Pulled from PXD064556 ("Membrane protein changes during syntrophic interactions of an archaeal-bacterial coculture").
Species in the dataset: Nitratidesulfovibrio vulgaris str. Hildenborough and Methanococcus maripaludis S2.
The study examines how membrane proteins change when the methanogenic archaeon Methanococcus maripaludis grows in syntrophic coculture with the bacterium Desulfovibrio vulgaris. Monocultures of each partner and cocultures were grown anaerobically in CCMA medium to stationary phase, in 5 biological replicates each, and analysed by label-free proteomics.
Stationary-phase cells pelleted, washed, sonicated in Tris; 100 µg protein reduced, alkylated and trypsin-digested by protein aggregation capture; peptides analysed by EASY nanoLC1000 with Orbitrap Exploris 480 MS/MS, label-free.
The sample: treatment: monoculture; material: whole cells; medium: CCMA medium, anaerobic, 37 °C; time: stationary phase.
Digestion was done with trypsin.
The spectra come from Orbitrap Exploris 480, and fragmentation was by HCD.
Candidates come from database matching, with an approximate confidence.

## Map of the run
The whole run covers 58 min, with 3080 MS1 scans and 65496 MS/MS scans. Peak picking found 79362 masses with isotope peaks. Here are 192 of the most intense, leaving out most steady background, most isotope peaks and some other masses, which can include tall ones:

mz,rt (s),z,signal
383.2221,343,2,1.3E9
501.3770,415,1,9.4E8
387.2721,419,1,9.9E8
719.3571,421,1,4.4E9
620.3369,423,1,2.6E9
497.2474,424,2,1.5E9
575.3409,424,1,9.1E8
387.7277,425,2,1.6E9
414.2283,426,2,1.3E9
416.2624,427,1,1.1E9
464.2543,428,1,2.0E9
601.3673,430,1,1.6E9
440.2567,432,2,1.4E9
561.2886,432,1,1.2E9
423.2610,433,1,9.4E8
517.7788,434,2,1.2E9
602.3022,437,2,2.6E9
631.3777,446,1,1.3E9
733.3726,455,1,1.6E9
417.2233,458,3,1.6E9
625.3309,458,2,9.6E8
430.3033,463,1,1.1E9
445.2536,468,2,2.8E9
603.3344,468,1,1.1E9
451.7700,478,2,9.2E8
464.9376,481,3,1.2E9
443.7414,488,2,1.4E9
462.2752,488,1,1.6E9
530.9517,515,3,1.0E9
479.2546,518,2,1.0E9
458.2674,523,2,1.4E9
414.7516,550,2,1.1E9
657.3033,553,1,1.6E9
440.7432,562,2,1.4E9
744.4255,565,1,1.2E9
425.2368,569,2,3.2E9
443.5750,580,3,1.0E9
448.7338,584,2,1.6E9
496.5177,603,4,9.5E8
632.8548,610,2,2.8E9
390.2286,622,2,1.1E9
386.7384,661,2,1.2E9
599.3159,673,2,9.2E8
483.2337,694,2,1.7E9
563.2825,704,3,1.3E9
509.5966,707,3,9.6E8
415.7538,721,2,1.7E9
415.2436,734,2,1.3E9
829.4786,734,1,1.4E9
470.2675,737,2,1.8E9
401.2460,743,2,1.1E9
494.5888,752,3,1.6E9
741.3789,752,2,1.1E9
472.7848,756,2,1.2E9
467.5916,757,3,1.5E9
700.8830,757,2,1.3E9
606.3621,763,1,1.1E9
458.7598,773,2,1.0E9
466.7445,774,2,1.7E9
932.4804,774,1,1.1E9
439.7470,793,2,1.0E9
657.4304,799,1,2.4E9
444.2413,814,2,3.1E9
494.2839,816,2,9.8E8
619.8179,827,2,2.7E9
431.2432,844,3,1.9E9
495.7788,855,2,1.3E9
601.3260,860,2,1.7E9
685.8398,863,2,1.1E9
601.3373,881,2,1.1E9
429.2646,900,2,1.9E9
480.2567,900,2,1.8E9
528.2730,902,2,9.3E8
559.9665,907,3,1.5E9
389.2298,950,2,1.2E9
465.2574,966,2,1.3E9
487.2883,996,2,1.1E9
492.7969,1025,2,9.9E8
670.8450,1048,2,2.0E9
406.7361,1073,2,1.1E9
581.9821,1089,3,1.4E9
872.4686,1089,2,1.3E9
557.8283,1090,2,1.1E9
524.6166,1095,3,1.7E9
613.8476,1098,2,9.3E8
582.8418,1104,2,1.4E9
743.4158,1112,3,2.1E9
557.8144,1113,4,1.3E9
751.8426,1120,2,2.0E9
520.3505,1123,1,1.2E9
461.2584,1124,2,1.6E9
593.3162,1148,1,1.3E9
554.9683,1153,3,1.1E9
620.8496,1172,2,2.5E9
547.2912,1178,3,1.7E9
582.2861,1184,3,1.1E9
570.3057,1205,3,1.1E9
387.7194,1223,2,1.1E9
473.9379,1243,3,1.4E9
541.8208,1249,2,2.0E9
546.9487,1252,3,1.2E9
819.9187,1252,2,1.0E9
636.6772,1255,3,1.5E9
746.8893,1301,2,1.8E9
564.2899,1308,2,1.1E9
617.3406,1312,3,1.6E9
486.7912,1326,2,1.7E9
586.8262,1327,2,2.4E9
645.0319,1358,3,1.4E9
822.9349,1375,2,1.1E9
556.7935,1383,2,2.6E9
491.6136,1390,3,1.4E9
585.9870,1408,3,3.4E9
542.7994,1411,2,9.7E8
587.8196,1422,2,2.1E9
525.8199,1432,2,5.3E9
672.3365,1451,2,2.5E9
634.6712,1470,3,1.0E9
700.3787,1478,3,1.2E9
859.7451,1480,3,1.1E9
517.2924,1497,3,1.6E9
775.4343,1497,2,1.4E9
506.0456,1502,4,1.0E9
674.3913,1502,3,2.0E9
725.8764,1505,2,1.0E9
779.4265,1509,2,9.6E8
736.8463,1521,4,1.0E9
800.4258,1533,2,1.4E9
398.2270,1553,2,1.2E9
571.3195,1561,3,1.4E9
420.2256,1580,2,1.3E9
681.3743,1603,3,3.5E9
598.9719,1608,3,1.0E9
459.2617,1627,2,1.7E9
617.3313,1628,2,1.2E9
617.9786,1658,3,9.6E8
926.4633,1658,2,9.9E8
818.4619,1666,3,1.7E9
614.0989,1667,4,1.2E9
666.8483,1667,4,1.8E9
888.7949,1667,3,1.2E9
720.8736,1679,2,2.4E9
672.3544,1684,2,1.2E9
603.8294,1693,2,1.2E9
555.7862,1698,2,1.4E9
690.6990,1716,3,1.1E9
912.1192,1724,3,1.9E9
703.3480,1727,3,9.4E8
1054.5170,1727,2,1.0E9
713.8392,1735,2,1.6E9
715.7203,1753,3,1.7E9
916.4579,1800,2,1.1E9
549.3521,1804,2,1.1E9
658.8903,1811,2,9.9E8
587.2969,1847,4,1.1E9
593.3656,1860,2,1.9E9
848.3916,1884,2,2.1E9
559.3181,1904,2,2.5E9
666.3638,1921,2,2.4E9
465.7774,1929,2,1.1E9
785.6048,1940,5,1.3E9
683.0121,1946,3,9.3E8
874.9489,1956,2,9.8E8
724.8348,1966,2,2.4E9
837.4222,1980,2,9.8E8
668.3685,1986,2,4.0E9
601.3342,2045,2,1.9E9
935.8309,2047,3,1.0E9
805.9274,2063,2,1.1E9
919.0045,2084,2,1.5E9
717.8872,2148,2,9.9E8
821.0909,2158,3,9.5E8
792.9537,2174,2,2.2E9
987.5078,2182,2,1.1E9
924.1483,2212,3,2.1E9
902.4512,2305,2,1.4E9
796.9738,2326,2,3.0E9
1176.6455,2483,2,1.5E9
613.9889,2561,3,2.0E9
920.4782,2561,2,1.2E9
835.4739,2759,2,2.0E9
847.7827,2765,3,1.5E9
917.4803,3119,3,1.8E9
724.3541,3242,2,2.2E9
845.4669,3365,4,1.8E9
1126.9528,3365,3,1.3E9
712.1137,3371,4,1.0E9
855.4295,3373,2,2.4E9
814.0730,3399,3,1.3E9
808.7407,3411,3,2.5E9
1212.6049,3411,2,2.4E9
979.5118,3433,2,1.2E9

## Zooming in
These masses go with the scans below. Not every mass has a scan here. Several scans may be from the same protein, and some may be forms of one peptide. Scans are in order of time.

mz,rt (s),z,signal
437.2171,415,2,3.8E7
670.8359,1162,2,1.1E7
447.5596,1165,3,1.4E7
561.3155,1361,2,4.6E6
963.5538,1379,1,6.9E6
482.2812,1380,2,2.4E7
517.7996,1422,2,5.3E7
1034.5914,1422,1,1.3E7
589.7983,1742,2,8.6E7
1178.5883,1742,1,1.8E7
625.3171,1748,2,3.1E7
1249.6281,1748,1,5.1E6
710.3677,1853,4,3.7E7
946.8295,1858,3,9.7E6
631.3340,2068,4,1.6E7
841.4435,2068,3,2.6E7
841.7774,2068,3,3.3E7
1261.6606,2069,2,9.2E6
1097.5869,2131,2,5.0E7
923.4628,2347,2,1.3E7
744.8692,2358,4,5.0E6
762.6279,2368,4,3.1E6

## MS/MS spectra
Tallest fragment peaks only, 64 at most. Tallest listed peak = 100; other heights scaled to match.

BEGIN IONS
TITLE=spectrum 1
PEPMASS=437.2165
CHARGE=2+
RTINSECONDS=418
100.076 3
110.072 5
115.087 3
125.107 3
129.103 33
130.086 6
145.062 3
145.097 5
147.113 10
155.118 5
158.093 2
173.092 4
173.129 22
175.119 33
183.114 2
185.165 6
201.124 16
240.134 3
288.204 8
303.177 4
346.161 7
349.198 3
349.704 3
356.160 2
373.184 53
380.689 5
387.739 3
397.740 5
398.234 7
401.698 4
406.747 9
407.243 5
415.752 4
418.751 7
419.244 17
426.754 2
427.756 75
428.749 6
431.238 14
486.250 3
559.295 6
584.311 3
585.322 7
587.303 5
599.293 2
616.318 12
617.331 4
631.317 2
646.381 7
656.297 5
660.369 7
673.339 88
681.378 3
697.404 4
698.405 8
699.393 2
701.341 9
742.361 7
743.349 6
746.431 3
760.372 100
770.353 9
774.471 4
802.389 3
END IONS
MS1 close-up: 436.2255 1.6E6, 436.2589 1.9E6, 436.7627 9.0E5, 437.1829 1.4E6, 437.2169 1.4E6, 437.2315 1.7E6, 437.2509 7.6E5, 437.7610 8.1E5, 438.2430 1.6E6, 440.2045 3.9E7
Fragment assignments: 147.11 (y_1) | 486.25 (y_4) | 587.30 (y_5) | 701.34 (y_6) | 802.39 (y_7) | 401.70 (y_7++) | 173.09 (b_2) | 129.10 (y_1-H2O) | 130.09 (y_1-NH3) | 201.12 (y_2-NH3) | 145.10 (a_2) | 110.07 (H immonium)
Match: ATNTHMAK
Match probability: 90%
From: Coenzyme F420 hydrogenase subunit alpha (fruA, Q6LXG9)

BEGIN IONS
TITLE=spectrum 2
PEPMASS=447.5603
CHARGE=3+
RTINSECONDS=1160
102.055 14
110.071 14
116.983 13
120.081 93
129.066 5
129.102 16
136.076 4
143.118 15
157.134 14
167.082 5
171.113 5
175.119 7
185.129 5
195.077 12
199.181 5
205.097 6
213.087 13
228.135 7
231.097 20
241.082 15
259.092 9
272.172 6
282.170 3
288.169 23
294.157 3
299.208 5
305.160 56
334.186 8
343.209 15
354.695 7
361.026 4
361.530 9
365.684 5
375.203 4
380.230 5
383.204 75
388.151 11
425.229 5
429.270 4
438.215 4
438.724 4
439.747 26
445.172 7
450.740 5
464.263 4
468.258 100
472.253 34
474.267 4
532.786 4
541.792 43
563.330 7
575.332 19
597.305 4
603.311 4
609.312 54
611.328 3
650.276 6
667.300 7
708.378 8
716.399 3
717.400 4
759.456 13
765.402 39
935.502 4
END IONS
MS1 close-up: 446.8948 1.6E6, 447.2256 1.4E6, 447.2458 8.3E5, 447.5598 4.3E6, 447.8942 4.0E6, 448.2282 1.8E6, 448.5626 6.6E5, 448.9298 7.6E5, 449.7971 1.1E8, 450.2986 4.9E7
Fragment assignments: 175.12 (y_1) | 272.17 (y_2) | 343.21 (y_3) | 472.25 (y_4) | 609.31 (y_5) | 305.16 (y_5++) | 708.38 (y_6) | 354.70 (y_6++) | 765.40 (y_7) | 383.20 (y_7++) | 439.75 (y_8++) | 935.50 (y_9) | 468.26 (y_9++) | 541.79 (y_10++) | 361.53 (y_10+++) | 259.09 (b_2) | 532.79 (y_10-H2O++) | 597.31 (y_11-H2O++) | 241.08 (b_2-H2O) | 388.15 (b_3-H2O) | 445.17 (b_4-H2O) | 102.06 (a_1) | 231.10 (a_2) | 143.12 (internal GI-CO) | 171.11 (internal GI) | 205.10 (internal FG) | 228.14 (internal GIG) | 294.16 (internal GVH) | 375.20 (internal FGIG) | 110.07 (H immonium) | 120.08 (F immonium)
Match: EEFGIGVHEAPR
Match probability: 99%
From: Coenzyme F420 hydrogenase subunit alpha (fruA, Q6LXG9)

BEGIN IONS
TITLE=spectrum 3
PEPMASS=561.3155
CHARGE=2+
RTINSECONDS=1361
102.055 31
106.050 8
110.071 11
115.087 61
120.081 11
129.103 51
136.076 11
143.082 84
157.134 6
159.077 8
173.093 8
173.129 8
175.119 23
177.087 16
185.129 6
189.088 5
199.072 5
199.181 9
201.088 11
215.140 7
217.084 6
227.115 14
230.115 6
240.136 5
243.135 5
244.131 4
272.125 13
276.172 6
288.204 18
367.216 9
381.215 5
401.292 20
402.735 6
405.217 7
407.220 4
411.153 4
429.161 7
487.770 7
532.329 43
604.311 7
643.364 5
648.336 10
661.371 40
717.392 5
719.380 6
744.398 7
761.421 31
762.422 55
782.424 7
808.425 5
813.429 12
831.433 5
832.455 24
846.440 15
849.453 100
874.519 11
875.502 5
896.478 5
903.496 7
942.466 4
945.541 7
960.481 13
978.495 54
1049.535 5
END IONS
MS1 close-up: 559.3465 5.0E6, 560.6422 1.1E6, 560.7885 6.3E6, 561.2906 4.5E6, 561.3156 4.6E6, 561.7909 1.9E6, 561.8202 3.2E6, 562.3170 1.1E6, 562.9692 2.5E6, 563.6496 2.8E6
Fragment assignments: 106.05 (y_1) | 177.09 (y_2) | 243.14 (b_2) | 648.34 (b_5) | 761.42 (b_6) | 381.22 (b_6++) | 945.54 (b_8) | 159.08 (y_2-H2O) | 230.12 (y_3-H2O) | 744.40 (b_6-NH3) | 215.14 (a_2) | 102.06 (E immonium) | 136.08 (Y immonium)
Match: IEKYNIIAAS
Match probability: 90%
From: Coenzyme F420 hydrogenase subunit alpha (fruA, Q6LXG9)

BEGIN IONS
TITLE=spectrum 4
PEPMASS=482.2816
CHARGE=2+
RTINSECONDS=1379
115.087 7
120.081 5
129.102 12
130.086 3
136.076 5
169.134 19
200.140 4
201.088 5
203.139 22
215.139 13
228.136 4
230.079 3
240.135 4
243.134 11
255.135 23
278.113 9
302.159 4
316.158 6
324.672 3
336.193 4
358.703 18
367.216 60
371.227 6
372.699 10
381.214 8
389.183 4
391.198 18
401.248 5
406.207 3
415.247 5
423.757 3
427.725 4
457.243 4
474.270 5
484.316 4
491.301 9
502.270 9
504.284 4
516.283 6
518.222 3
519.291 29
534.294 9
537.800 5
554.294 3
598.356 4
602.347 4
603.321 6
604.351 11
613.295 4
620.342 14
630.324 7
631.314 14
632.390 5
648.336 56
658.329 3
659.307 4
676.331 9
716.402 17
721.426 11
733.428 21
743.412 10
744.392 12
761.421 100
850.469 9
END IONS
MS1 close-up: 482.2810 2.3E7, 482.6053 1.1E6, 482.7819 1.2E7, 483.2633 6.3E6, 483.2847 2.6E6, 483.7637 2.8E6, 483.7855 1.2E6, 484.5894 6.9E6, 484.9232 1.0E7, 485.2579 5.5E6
Against scan 3, this peptide measures about 158.07 Da lighter. Shared peaks include scan 3's b_2, b_5, b_6 and b_6++.
Fragment assignments: 203.14 (y_2) | 721.43 (y_6) | 850.47 (y_7) | 243.13 (b_2) | 371.23 (b_3) | 534.29 (b_4) | 648.34 (b_5) | 324.67 (b_5++) | 761.42 (b_6) | 381.21 (b_6++) | 516.28 (b_4-H2O) | 630.32 (b_5-H2O) | 631.31 (b_5-NH3) | 316.16 (b_5-NH3++) | 743.41 (b_6-H2O) | 744.39 (b_6-NH3) | 372.70 (b_6-NH3++) | 215.14 (a_2) | 620.34 (a_5) | 733.43 (a_6) | 200.14 (internal NI-CO) | 228.14 (internal NI) | 278.11 (internal YN) | 391.20 (internal YNI) | 406.21 (internal KYN) | 504.28 (internal YNII) | 519.29 (internal KYNI) | 136.08 (Y immonium)
Match: IEKYNIIA
Match probability: 99%
From: Coenzyme F420 hydrogenase subunit alpha (fruA, Q6LXG9)

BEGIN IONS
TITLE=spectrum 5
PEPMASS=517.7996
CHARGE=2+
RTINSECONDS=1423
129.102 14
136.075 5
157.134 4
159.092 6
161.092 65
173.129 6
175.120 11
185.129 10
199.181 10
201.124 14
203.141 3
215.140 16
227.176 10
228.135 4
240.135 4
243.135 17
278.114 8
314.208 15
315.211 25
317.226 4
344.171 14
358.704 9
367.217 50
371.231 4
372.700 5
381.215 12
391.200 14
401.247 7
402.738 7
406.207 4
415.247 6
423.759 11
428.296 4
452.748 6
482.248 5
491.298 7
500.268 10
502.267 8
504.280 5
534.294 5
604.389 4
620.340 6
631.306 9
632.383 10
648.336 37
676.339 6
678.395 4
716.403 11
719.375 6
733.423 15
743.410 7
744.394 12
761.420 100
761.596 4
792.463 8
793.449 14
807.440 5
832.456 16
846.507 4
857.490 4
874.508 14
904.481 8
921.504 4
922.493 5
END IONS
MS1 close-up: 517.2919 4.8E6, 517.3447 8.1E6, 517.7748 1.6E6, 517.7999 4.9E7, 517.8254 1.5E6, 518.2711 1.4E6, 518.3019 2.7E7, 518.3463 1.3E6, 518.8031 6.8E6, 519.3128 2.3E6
Compared with scan 4, the neutral mass is about 71.04 Da heavier. The peaks in common include scan 4's b_2, b_3, b_4, b_5, b_6 and b_6++. Moved by the same mass: scan 4's y_6 to 792.46 (y_7 here), y_7 to 921.50 (y_8 here).
Fragment assignments: 161.09 (y_2) | 792.46 (y_7) | 921.50 (y_8) | 243.14 (b_2) | 371.23 (b_3) | 534.29 (b_4) | 648.34 (b_5) | 761.42 (b_6) | 381.22 (b_6++) | 874.51 (b_7) | 904.48 (y_8-NH3) | 452.75 (y_8-NH3++) | 631.31 (b_5-NH3) | 743.41 (b_6-H2O) | 744.39 (b_6-NH3) | 372.70 (b_6-NH3++) | 215.14 (a_2) | 620.34 (a_5) | 733.42 (a_6) | 846.51 (a_7) | 157.13 (internal IA-CO) | 185.13 (internal IA) | 199.18 (internal II-CO) | 227.18 (internal II) | 228.14 (internal NI) | 278.11 (internal YN) | 391.20 (internal YNI) | 406.21 (internal KYN) | 504.28 (internal YNII) | 136.08 (Y immonium)
Match: IEKYNIIAA
Match probability: 99%
From: Coenzyme F420 hydrogenase subunit alpha (fruA, Q6LXG9)

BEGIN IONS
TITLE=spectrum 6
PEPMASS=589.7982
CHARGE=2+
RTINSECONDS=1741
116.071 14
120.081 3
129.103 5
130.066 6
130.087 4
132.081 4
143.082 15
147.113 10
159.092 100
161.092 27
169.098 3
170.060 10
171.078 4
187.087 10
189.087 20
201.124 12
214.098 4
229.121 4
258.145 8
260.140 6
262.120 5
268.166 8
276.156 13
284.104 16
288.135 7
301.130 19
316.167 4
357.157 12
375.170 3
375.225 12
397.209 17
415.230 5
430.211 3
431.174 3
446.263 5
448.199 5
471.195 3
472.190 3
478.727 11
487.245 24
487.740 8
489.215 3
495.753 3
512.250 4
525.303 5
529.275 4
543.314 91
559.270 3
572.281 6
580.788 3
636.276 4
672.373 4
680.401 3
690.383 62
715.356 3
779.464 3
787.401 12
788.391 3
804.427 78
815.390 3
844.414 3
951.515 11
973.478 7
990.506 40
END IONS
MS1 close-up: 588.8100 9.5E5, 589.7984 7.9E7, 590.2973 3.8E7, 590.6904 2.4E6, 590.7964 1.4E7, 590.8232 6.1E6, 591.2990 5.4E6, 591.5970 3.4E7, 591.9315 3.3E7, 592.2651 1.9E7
Fragment assignments: 147.11 (y_1) | 276.16 (y_2) | 375.23 (y_3) | 446.26 (y_4) | 543.31 (y_5) | 690.38 (y_6) | 804.43 (y_7) | 990.51 (y_8) | 495.75 (y_8++) | 189.09 (b_2) | 375.17 (b_3) | 489.22 (b_4) | 636.28 (b_5) | 129.10 (y_1-H2O) | 130.09 (y_1-NH3) | 258.15 (y_2-H2O) | 525.30 (y_5-H2O) | 672.37 (y_6-H2O) | 787.40 (y_7-NH3) | 973.48 (y_8-NH3) | 487.25 (y_8-NH3++) | 171.08 (b_2-H2O) | 357.16 (b_3-H2O) | 471.20 (b_4-H2O) | 161.09 (a_2) | 580.79 (prec-H2O++) | 169.10 (internal PA) | 201.12 (internal VE-CO) | 229.12 (internal VE) | 260.14 (internal TW-CO) | 262.12 (internal NF) | 268.17 (internal PAV) | 288.14 (internal TW) | 301.13 (internal WN) | 316.17 (internal FPA) | 397.21 (internal PAVE) | 430.21 (internal NFPA) | 448.20 (internal WNF) | 120.08 (F immonium) | 159.09 (W immonium)
Match: STWNFPAVEK
Match probability: 99%
From: Coenzyme F420 hydrogenase subunit alpha (fruA, Q6LXG9)

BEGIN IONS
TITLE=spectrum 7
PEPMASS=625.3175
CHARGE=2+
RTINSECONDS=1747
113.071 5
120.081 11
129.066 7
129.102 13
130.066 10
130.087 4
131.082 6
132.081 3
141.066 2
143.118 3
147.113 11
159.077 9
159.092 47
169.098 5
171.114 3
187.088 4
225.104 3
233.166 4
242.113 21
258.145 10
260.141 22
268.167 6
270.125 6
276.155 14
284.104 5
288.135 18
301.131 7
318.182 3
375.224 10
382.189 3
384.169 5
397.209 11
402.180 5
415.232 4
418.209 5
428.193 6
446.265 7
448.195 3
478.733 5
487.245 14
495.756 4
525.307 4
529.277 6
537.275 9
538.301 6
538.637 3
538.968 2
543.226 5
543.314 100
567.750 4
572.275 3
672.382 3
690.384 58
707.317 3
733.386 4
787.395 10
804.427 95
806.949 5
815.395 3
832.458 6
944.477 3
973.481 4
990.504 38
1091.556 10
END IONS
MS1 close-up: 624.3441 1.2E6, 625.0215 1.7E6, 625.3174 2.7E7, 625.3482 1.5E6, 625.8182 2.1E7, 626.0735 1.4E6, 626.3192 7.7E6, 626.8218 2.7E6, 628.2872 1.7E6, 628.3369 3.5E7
Compared with scan 6, the neutral mass is about 71.04 Da heavier. Recurring here: scan 6's y_2, y_3, y_4, y_5, y_6, y_7, y_8 and y_8++. Moved by the same mass: scan 6's b_5 to 707.32 (b_6 here).
Fragment assignments: 147.11 (y_1) | 276.16 (y_2) | 375.22 (y_3) | 446.27 (y_4) | 543.31 (y_5) | 690.38 (y_6) | 804.43 (y_7) | 990.50 (y_8) | 495.76 (y_8++) | 1091.56 (y_9) | 159.08 (b_2) | 707.32 (b_6) | 129.10 (y_1-H2O) | 130.09 (y_1-NH3) | 258.15 (y_2-H2O) | 525.31 (y_5-H2O) | 787.40 (y_7-NH3) | 973.48 (y_8-NH3) | 487.25 (y_8-NH3++) | 537.28 (y_9-H2O++) | 141.07 (b_2-H2O) | 242.11 (b_3-H2O) | 428.19 (b_4-H2O) | 543.23 (b_5-NH3) | 131.08 (a_2) | 143.12 (internal AV-CO) | 169.10 (internal PA) | 171.11 (internal AV) | 260.14 (internal TW-CO) | 268.17 (internal PAV) | 270.13 (internal TW-H2O) | 288.14 (internal TW) | 301.13 (internal WN) | 384.17 (internal TWN-H2O) | 397.21 (internal PAVE) | 402.18 (internal TWN) | 415.23 (internal FPAV) | 448.20 (internal WNF) | 120.08 (F immonium) | 159.09 (W immonium)
Match: ASTWNFPAVEK
Match probability: 99%
From: Coenzyme F420 hydrogenase subunit alpha (fruA, Q6LXG9)

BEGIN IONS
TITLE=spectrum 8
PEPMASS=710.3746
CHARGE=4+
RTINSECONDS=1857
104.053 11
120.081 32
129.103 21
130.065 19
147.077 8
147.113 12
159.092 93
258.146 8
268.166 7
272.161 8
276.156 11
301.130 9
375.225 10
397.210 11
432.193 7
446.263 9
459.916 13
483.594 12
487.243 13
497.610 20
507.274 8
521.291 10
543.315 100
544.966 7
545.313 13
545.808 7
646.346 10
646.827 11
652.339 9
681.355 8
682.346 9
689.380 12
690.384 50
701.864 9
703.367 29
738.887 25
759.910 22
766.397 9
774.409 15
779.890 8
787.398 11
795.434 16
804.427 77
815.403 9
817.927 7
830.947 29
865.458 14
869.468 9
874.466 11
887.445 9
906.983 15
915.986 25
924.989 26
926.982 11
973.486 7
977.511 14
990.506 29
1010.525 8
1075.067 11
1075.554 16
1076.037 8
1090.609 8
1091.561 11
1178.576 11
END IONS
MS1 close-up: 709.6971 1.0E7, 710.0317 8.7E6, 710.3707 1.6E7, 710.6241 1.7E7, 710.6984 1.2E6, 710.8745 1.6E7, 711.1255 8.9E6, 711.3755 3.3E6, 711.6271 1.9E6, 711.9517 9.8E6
Relative to scan 7, the neutral mass is about 1588.85 Da heavier. Shared peaks include that scan's y_2, y_3, y_4, y_5, y_6, y_7, y_8 and y_9.
Fragment assignments: 147.11 (y_1) | 276.16 (y_2) | 375.23 (y_3) | 446.26 (y_4) | 543.32 (y_5) | 272.16 (y_5++) | 690.38 (y_6) | 804.43 (y_7) | 990.51 (y_8) | 1091.56 (y_9) | 432.19 (b_4) | 887.45 (b_8) | 646.83 (b_11++) | 703.37 (b_12++) | 759.91 (b_13++) | 795.43 (b_14++) | 830.95 (b_15++) | 874.47 (b_16++) | 924.99 (b_17++) | 129.10 (y_1-H2O) | 258.15 (y_2-H2O) | 787.40 (y_7-NH3) | 973.49 (y_8-NH3) | 487.24 (y_8-NH3++) | 865.46 (b_16-H2O++) | 915.99 (b_17-H2O++) | 268.17 (internal PAV) | 301.13 (internal WN) | 397.21 (internal PAVE) | 104.05 (M immonium) | 120.08 (F immonium) | 159.09 (W immonium)
Match: MGKDGRIEKYNIIAASTWNFPAVEK
Match probability: 99%
From: Coenzyme F420 hydrogenase subunit alpha (fruA, Q6LXG9)

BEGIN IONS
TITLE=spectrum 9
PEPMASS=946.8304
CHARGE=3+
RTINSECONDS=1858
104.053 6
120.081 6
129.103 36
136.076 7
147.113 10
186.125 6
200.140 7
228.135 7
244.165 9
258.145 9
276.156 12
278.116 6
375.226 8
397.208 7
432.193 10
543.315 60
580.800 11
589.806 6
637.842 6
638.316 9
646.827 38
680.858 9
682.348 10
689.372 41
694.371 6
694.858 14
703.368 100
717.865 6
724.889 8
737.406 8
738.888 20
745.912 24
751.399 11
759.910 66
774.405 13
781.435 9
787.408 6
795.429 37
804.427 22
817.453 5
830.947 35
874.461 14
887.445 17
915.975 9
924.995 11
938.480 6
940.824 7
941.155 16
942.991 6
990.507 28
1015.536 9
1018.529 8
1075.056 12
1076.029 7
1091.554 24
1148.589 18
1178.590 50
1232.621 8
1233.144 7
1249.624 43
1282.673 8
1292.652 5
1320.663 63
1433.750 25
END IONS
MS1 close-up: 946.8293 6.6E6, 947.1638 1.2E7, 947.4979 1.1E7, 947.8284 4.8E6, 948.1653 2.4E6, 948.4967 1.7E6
The same neutral mass as scan 8, at another charge and at about the same time. Shared peaks include scan 8's b_17++, y_1, y_2, y_3, y_5, y_7, y_8 and y_9.
Fragment assignments: 147.11 (y_1) | 276.16 (y_2) | 375.23 (y_3) | 543.32 (y_5) | 804.43 (y_7) | 990.51 (y_8) | 1091.55 (y_9) | 1249.62 (y_11) | 1320.66 (y_12) | 1433.75 (y_13) | 432.19 (b_4) | 887.45 (b_8) | 1015.54 (b_9) | 589.81 (b_10++) | 1292.65 (b_11) | 646.83 (b_11++) | 703.37 (b_12++) | 759.91 (b_13++) | 795.43 (b_14++) | 830.95 (b_15++) | 874.46 (b_16++) | 925.00 (b_17++) | 1075.06 (b_19++) | 1148.59 (b_20++) | 1232.62 (b_22++) | 129.10 (y_1-H2O) | 258.15 (y_2-H2O) | 787.41 (y_7-NH3) | 580.80 (b_10-H2O++) | 638.32 (b_11-NH3++) | 694.86 (b_12-NH3++) | 751.40 (b_13-NH3++) | 915.98 (b_17-H2O++) | 940.82 (prec-H2O+++) | 941.16 (prec-NH3+++) | 186.13 (internal GK) | 200.14 (internal NI-CO) | 228.14 (internal NI) | 278.12 (internal YN) | 397.21 (internal PAVE) | 104.05 (M immonium) | 120.08 (F immonium) | 136.08 (Y immonium)
Match: MGKDGRIEKYNIIAASTWNFPAVEK
Match probability: 99%
From: Coenzyme F420 hydrogenase subunit alpha (fruA, Q6LXG9)

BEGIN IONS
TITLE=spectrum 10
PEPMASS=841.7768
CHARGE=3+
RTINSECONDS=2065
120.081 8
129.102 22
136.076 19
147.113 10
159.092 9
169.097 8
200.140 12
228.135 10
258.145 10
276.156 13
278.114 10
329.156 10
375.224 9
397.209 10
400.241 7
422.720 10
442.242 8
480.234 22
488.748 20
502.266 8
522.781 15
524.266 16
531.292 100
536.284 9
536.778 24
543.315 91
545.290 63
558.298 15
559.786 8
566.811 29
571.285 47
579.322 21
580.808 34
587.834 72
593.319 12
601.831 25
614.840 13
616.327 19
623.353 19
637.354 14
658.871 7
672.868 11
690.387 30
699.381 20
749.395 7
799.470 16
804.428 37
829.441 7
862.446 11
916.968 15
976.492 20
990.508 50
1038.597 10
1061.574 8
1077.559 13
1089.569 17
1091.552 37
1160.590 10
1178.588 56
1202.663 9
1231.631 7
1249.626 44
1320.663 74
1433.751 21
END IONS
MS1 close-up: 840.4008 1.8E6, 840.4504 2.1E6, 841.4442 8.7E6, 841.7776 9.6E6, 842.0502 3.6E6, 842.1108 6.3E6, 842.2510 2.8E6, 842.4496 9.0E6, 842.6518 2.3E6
Fragment assignments: 147.11 (y_1) | 276.16 (y_2) | 375.22 (y_3) | 543.32 (y_5) | 690.39 (y_6) | 804.43 (y_7) | 990.51 (y_8) | 1091.55 (y_9) | 1178.59 (y_10) | 1249.63 (y_11) | 1320.66 (y_12) | 1433.75 (y_13) | 329.16 (b_3) | 442.24 (b_4) | 571.29 (b_5) | 699.38 (b_6) | 862.45 (b_7) | 976.49 (b_8) | 488.75 (b_8++) | 1089.57 (b_9) | 545.29 (b_9++) | 1202.66 (b_10) | 601.83 (b_10++) | 637.35 (b_11++) | 672.87 (b_12++) | 916.97 (b_16++) | 129.10 (y_1-H2O) | 258.15 (y_2-H2O) | 422.72 (b_7-H2O++) | 480.23 (b_8-NH3++) | 536.28 (b_9-H2O++) | 536.78 (b_9-NH3++) | 593.32 (b_10-NH3++) | 1061.57 (a_9) | 169.10 (internal PA) | 200.14 (internal NI-CO) | 228.14 (internal NI) | 278.11 (internal YN) | 397.21 (internal PAVE) | 120.08 (F immonium) | 136.08 (Y immonium) | 159.09 (W immonium)
Match: DGRIEKYNIIAASTWNFPAVEK as its M+1 isotope
Match probability: 99%
From: Coenzyme F420 hydrogenase subunit alpha (fruA, Q6LXG9)

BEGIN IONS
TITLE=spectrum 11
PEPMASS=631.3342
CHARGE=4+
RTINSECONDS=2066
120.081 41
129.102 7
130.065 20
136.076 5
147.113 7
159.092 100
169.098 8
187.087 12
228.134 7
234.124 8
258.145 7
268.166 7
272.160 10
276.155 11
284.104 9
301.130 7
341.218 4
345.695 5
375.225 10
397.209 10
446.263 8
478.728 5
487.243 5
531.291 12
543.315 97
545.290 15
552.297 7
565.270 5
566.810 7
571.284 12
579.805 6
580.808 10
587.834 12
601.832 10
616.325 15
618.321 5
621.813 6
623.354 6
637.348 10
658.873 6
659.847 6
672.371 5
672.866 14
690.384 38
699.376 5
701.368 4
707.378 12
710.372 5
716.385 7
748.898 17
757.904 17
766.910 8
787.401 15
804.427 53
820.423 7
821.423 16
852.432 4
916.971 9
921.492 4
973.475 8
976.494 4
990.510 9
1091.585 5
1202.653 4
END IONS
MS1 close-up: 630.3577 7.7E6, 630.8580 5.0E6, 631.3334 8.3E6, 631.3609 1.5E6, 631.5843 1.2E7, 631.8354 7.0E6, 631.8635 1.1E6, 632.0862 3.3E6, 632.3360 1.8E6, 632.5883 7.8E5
Compared with scan 8, the neutral mass is about 316.16 Da lighter. Shared peaks include that scan's y_2, y_3, y_4, y_5, y_5++, y_6, y_7 and y_8. Shifted by that mass, divided by the ion's charge: that scan's b_8 to 571.28 (b_5 here), b_12++ to 545.29 (b_9++ here), b_13++ to 601.83 (b_10++ here), b_14++ to 637.35 (b_11++ here), b_15++ to 672.87 (b_12++ here).
Fragment assignments: 147.11 (y_1) | 276.16 (y_2) | 375.23 (y_3) | 446.26 (y_4) | 543.32 (y_5) | 272.16 (y_5++) | 690.38 (y_6) | 345.70 (y_6++) | 804.43 (y_7) | 990.51 (y_8) | 571.28 (b_5) | 699.38 (b_6) | 976.49 (b_8) | 545.29 (b_9++) | 1202.65 (b_10) | 601.83 (b_10++) | 637.35 (b_11++) | 672.87 (b_12++) | 716.39 (b_13++) | 766.91 (b_14++) | 916.97 (b_16++) | 129.10 (y_1-H2O) | 258.15 (y_2-H2O) | 672.37 (y_6-H2O) | 787.40 (y_7-NH3) | 973.48 (y_8-NH3) | 487.24 (y_8-NH3++) | 707.38 (b_13-H2O++) | 757.90 (b_14-H2O++) | 169.10 (internal PA) | 228.13 (internal NI) | 268.17 (internal PAV) | 301.13 (internal WN) | 341.22 (internal NII) | 397.21 (internal PAVE) | 120.08 (F immonium) | 136.08 (Y immonium) | 159.09 (W immonium)
Match: DGRIEKYNIIAASTWNFPAVEK
Match probability: 99%
From: Coenzyme F420 hydrogenase subunit alpha (fruA, Q6LXG9)

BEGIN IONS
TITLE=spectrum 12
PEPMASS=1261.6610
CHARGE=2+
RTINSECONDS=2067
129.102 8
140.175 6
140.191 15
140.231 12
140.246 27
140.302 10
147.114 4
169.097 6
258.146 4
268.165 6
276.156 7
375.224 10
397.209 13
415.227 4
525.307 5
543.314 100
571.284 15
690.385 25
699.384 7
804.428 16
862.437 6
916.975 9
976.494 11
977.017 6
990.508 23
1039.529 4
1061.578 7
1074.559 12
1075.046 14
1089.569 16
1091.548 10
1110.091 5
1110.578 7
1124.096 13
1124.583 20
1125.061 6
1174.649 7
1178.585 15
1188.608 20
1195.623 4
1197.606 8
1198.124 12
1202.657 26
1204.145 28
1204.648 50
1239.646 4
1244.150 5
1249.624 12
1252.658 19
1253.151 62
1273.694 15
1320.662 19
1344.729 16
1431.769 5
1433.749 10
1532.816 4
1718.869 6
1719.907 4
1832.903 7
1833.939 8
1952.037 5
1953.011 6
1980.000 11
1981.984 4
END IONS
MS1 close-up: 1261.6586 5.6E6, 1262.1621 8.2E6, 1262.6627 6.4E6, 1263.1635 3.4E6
The same neutral mass as scan 11, in a different charge state and at about the same time. Shared peaks include scan 11's b_16++, y_1, y_2, y_3, y_5, y_6, y_7 and y_8.
Fragment assignments: 147.11 (y_1) | 276.16 (y_2) | 375.22 (y_3) | 543.31 (y_5) | 690.39 (y_6) | 804.43 (y_7) | 990.51 (y_8) | 1091.55 (y_9) | 1178.59 (y_10) | 1249.62 (y_11) | 1320.66 (y_12) | 1433.75 (y_13) | 1952.04 (y_17) | 1204.15 (y_21++) | 571.28 (b_5) | 699.38 (b_6) | 862.44 (b_7) | 976.49 (b_8) | 1089.57 (b_9) | 1202.66 (b_10) | 1273.69 (b_11) | 1344.73 (b_12) | 1431.77 (b_13) | 1532.82 (b_14) | 1718.87 (b_15) | 916.98 (b_16++) | 1980.00 (b_17) | 1074.56 (b_19++) | 1124.10 (b_20++) | 1188.61 (b_21++) | 129.10 (y_1-H2O) | 258.15 (y_2-H2O) | 525.31 (y_5-H2O) | 1195.62 (y_21-NH3++) | 1061.58 (a_9) | 1252.66 (prec-H2O++) | 1253.15 (prec-NH3++) | 169.10 (internal PA) | 268.17 (internal PAV) | 397.21 (internal PAVE) | 1204.65 (y_21++ isotope)
Match: DGRIEKYNIIAASTWNFPAVEK
Match probability: 99%
From: Coenzyme F420 hydrogenase subunit alpha (fruA, Q6LXG9)

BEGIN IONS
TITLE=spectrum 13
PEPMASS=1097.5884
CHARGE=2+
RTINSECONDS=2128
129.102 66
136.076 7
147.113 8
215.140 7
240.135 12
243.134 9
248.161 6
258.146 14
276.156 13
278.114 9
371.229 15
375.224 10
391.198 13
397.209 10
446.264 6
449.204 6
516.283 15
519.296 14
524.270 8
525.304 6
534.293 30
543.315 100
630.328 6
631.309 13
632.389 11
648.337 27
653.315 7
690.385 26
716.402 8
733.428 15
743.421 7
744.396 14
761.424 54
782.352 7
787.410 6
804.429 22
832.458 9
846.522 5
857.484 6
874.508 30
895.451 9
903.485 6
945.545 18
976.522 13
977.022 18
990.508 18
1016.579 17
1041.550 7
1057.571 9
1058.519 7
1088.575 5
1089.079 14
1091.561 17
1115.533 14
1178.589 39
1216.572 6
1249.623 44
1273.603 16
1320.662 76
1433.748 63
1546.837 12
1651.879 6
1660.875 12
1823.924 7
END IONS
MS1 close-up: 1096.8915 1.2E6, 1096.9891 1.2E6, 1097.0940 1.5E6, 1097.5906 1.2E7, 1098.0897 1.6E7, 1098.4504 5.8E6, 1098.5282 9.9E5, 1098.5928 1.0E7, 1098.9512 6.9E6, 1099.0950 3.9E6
Relative to scan 12, the neutral mass is about 328.15 Da lighter. Shared peaks include that scan's y_6, y_7, y_8, y_9, y_10, y_11, y_12 and y_13. Shifted by that mass: scan 12's b_5 to 243.13 (b_2 here), b_6 to 371.23 (b_3 here), b_7 to 534.29 (b_4 here), b_8 to 648.34 (b_5 here), b_9 to 761.42 (b_6 here).
Fragment assignments: 147.11 (y_1) | 276.16 (y_2) | 375.22 (y_3) | 446.26 (y_4) | 543.32 (y_5) | 690.39 (y_6) | 804.43 (y_7) | 990.51 (y_8) | 1091.56 (y_9) | 1178.59 (y_10) | 1249.62 (y_11) | 1320.66 (y_12) | 1433.75 (y_13) | 1546.84 (y_14) | 1660.88 (y_15) | 1823.92 (y_16) | 976.52 (y_17++) | 243.13 (b_2) | 371.23 (b_3) | 534.29 (b_4) | 648.34 (b_5) | 761.42 (b_6) | 874.51 (b_7) | 945.55 (b_8) | 1016.58 (b_9) | 129.10 (y_1-H2O) | 258.15 (y_2-H2O) | 525.30 (y_5-H2O) | 516.28 (b_4-H2O) | 630.33 (b_5-H2O) | 631.31 (b_5-NH3) | 744.40 (b_6-NH3) | 857.48 (b_7-NH3) | 215.14 (a_2) | 733.43 (a_6) | 1088.58 (prec-H2O++) | 1089.08 (prec-NH3++) | 278.11 (internal YN) | 391.20 (internal YNI) | 397.21 (internal PAVE) | 519.30 (internal KYNI) | 136.08 (Y immonium) | 977.02 (y_17++ isotope)
Match: IEKYNIIAASTWNFPAVEK
Match probability: 99%
From: Coenzyme F420 hydrogenase subunit alpha (fruA, Q6LXG9)

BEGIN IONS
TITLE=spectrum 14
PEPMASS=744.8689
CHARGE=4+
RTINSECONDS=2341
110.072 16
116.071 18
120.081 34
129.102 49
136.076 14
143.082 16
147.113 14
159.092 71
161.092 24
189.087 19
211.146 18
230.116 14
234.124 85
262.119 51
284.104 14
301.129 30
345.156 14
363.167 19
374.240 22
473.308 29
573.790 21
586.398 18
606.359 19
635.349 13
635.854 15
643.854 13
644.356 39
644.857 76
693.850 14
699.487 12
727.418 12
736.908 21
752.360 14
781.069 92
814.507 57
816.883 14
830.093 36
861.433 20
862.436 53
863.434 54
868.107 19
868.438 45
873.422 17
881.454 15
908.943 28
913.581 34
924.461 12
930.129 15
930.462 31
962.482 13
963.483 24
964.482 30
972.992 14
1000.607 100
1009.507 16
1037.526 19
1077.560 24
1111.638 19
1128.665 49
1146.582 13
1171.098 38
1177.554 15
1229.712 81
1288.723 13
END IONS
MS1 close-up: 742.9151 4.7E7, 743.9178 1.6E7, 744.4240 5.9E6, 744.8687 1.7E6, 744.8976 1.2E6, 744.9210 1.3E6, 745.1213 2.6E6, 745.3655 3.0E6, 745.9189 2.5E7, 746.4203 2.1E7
Fragment assignments: 881.45 (y_7) | 1009.51 (y_8) | 1146.58 (y_9) | 573.79 (y_9++) | 752.36 (y_12++) | 816.88 (y_13++) | 873.42 (y_14++) | 908.94 (y_15++) | 972.99 (y_16++) | 1037.53 (y_17++) | 1171.10 (y_20++) | 781.07 (y_20+++) | 830.09 (y_21+++) | 868.11 (y_22+++) | 930.13 (y_23+++) | 189.09 (b_2) | 863.43 (y_7-H2O) | 964.48 (y_16-NH3++) | 161.09 (a_2) | 363.17 (internal QYA) | 110.07 (H immonium) | 120.08 (F immonium) | 136.08 (Y immonium) | 159.09 (W immonium) | 868.44 (y_22+++ isotope) | 930.46 (y_23+++ isotope)
Match: STWNFPAVEKAIEGYHHQYAEVIMR
Match probability: 99%
From: Coenzyme F420 hydrogenase subunit alpha (fruA, Q6LXG9)

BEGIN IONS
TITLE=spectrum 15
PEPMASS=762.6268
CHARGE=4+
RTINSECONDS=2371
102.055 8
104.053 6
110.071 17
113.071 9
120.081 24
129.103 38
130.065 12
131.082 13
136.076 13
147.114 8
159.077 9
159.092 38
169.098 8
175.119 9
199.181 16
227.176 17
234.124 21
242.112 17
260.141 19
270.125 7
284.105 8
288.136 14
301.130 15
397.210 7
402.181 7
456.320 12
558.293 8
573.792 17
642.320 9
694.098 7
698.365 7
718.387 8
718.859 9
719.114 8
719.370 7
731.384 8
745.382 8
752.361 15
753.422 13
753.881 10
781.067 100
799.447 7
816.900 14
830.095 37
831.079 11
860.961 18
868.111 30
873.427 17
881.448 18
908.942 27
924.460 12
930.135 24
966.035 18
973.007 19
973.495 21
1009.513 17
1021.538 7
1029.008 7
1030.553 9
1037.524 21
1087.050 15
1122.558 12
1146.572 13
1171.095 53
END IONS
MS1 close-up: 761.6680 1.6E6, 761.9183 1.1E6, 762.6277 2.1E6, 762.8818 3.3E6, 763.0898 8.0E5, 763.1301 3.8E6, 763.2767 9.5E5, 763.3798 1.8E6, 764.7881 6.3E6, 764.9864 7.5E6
Compared with scan 14, this peptide measures about 71.03 Da heavier. Shared peaks include scan 14's y_15++, y_16++, y_17++, y_20++, y_20+++, y_21+++, y_22+++ and y_23+++.
Fragment assignments: 175.12 (y_1) | 718.39 (y_6) | 881.45 (y_7) | 1009.51 (y_8) | 1146.57 (y_9) | 573.79 (y_9++) | 642.32 (y_10++) | 752.36 (y_12++) | 873.43 (y_14++) | 908.94 (y_15++) | 973.01 (y_16++) | 1037.52 (y_17++) | 1087.05 (y_18++) | 1122.56 (y_19++) | 1171.10 (y_20++) | 781.07 (y_20+++) | 830.10 (y_21+++) | 868.11 (y_22+++) | 930.14 (y_23+++) | 159.08 (b_2) | 1029.01 (y_17-NH3++) | 242.11 (b_3-H2O) | 131.08 (a_2) | 169.10 (internal PA) | 260.14 (internal TW-CO) | 270.13 (internal TW-H2O) | 288.14 (internal TW) | 301.13 (internal WN) | 397.21 (internal PAVE) | 402.18 (internal TWN) | 102.06 (E immonium) | 104.05 (M immonium) | 110.07 (H immonium) | 120.08 (F immonium) | 136.08 (Y immonium) | 159.09 (W immonium)
Match: ASTWNFPAVEKAIEGYHHQYAEVIMR
Match probability: 99%
From: Coenzyme F420 hydrogenase subunit alpha (fruA, Q6LXG9)

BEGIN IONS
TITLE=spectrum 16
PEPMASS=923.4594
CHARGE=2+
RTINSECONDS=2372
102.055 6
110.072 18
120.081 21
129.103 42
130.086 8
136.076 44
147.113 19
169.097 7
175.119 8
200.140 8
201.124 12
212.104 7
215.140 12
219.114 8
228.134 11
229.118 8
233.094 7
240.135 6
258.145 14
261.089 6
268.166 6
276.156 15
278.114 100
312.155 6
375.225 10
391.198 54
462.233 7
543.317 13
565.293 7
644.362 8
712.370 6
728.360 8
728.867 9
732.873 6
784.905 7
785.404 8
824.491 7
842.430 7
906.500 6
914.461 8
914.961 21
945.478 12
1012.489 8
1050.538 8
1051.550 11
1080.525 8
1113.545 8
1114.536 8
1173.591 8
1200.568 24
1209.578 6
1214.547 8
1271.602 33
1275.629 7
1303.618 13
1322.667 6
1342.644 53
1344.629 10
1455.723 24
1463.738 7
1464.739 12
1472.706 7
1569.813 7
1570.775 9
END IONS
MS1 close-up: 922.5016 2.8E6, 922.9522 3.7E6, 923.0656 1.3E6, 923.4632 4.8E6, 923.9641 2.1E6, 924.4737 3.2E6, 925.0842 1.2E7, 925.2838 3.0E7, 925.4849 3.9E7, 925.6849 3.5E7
Fragment assignments: none made
Match: not identified

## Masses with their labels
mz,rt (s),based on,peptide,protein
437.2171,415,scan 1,ATNTHMAK,fruA
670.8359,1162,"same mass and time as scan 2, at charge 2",EEFGIGVHEAPR,fruA
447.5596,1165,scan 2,EEFGIGVHEAPR,fruA
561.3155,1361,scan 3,IEKYNIIAAS,fruA
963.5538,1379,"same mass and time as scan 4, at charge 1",IEKYNIIA,fruA
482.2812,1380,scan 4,IEKYNIIA,fruA
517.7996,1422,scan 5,IEKYNIIAA,fruA
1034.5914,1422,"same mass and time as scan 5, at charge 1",IEKYNIIAA,fruA
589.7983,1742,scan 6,STWNFPAVEK,fruA
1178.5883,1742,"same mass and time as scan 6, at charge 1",STWNFPAVEK,fruA
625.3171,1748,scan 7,ASTWNFPAVEK,fruA
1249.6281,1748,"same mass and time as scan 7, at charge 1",ASTWNFPAVEK,fruA
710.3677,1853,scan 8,MGKDGRIEKYNIIAASTWNFPAVEK,fruA
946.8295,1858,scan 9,MGKDGRIEKYNIIAASTWNFPAVEK,fruA
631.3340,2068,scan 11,DGRIEKYNIIAASTWNFPAVEK,fruA
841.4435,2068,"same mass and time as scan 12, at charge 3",DGRIEKYNIIAASTWNFPAVEK,fruA
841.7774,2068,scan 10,DGRIEKYNIIAASTWNFPAVEK as its M+1 isotope,fruA
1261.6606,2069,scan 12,DGRIEKYNIIAASTWNFPAVEK,fruA
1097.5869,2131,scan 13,IEKYNIIAASTWNFPAVEK,fruA
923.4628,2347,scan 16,not assigned,-
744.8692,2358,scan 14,STWNFPAVEKAIEGYHHQYAEVIMR,fruA
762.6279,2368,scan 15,ASTWNFPAVEKAIEGYHHQYAEVIMR,fruA

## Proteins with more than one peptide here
- Scans 1, 2, 3, 4, 5, 6, 7, 8, 9, 10, 11, 12, 13, 14 and 15: 12 peptides of Coenzyme F420 hydrogenase subunit alpha (fruA, Q6LXG9). These scans cover residues 327-386 of its 414 residues.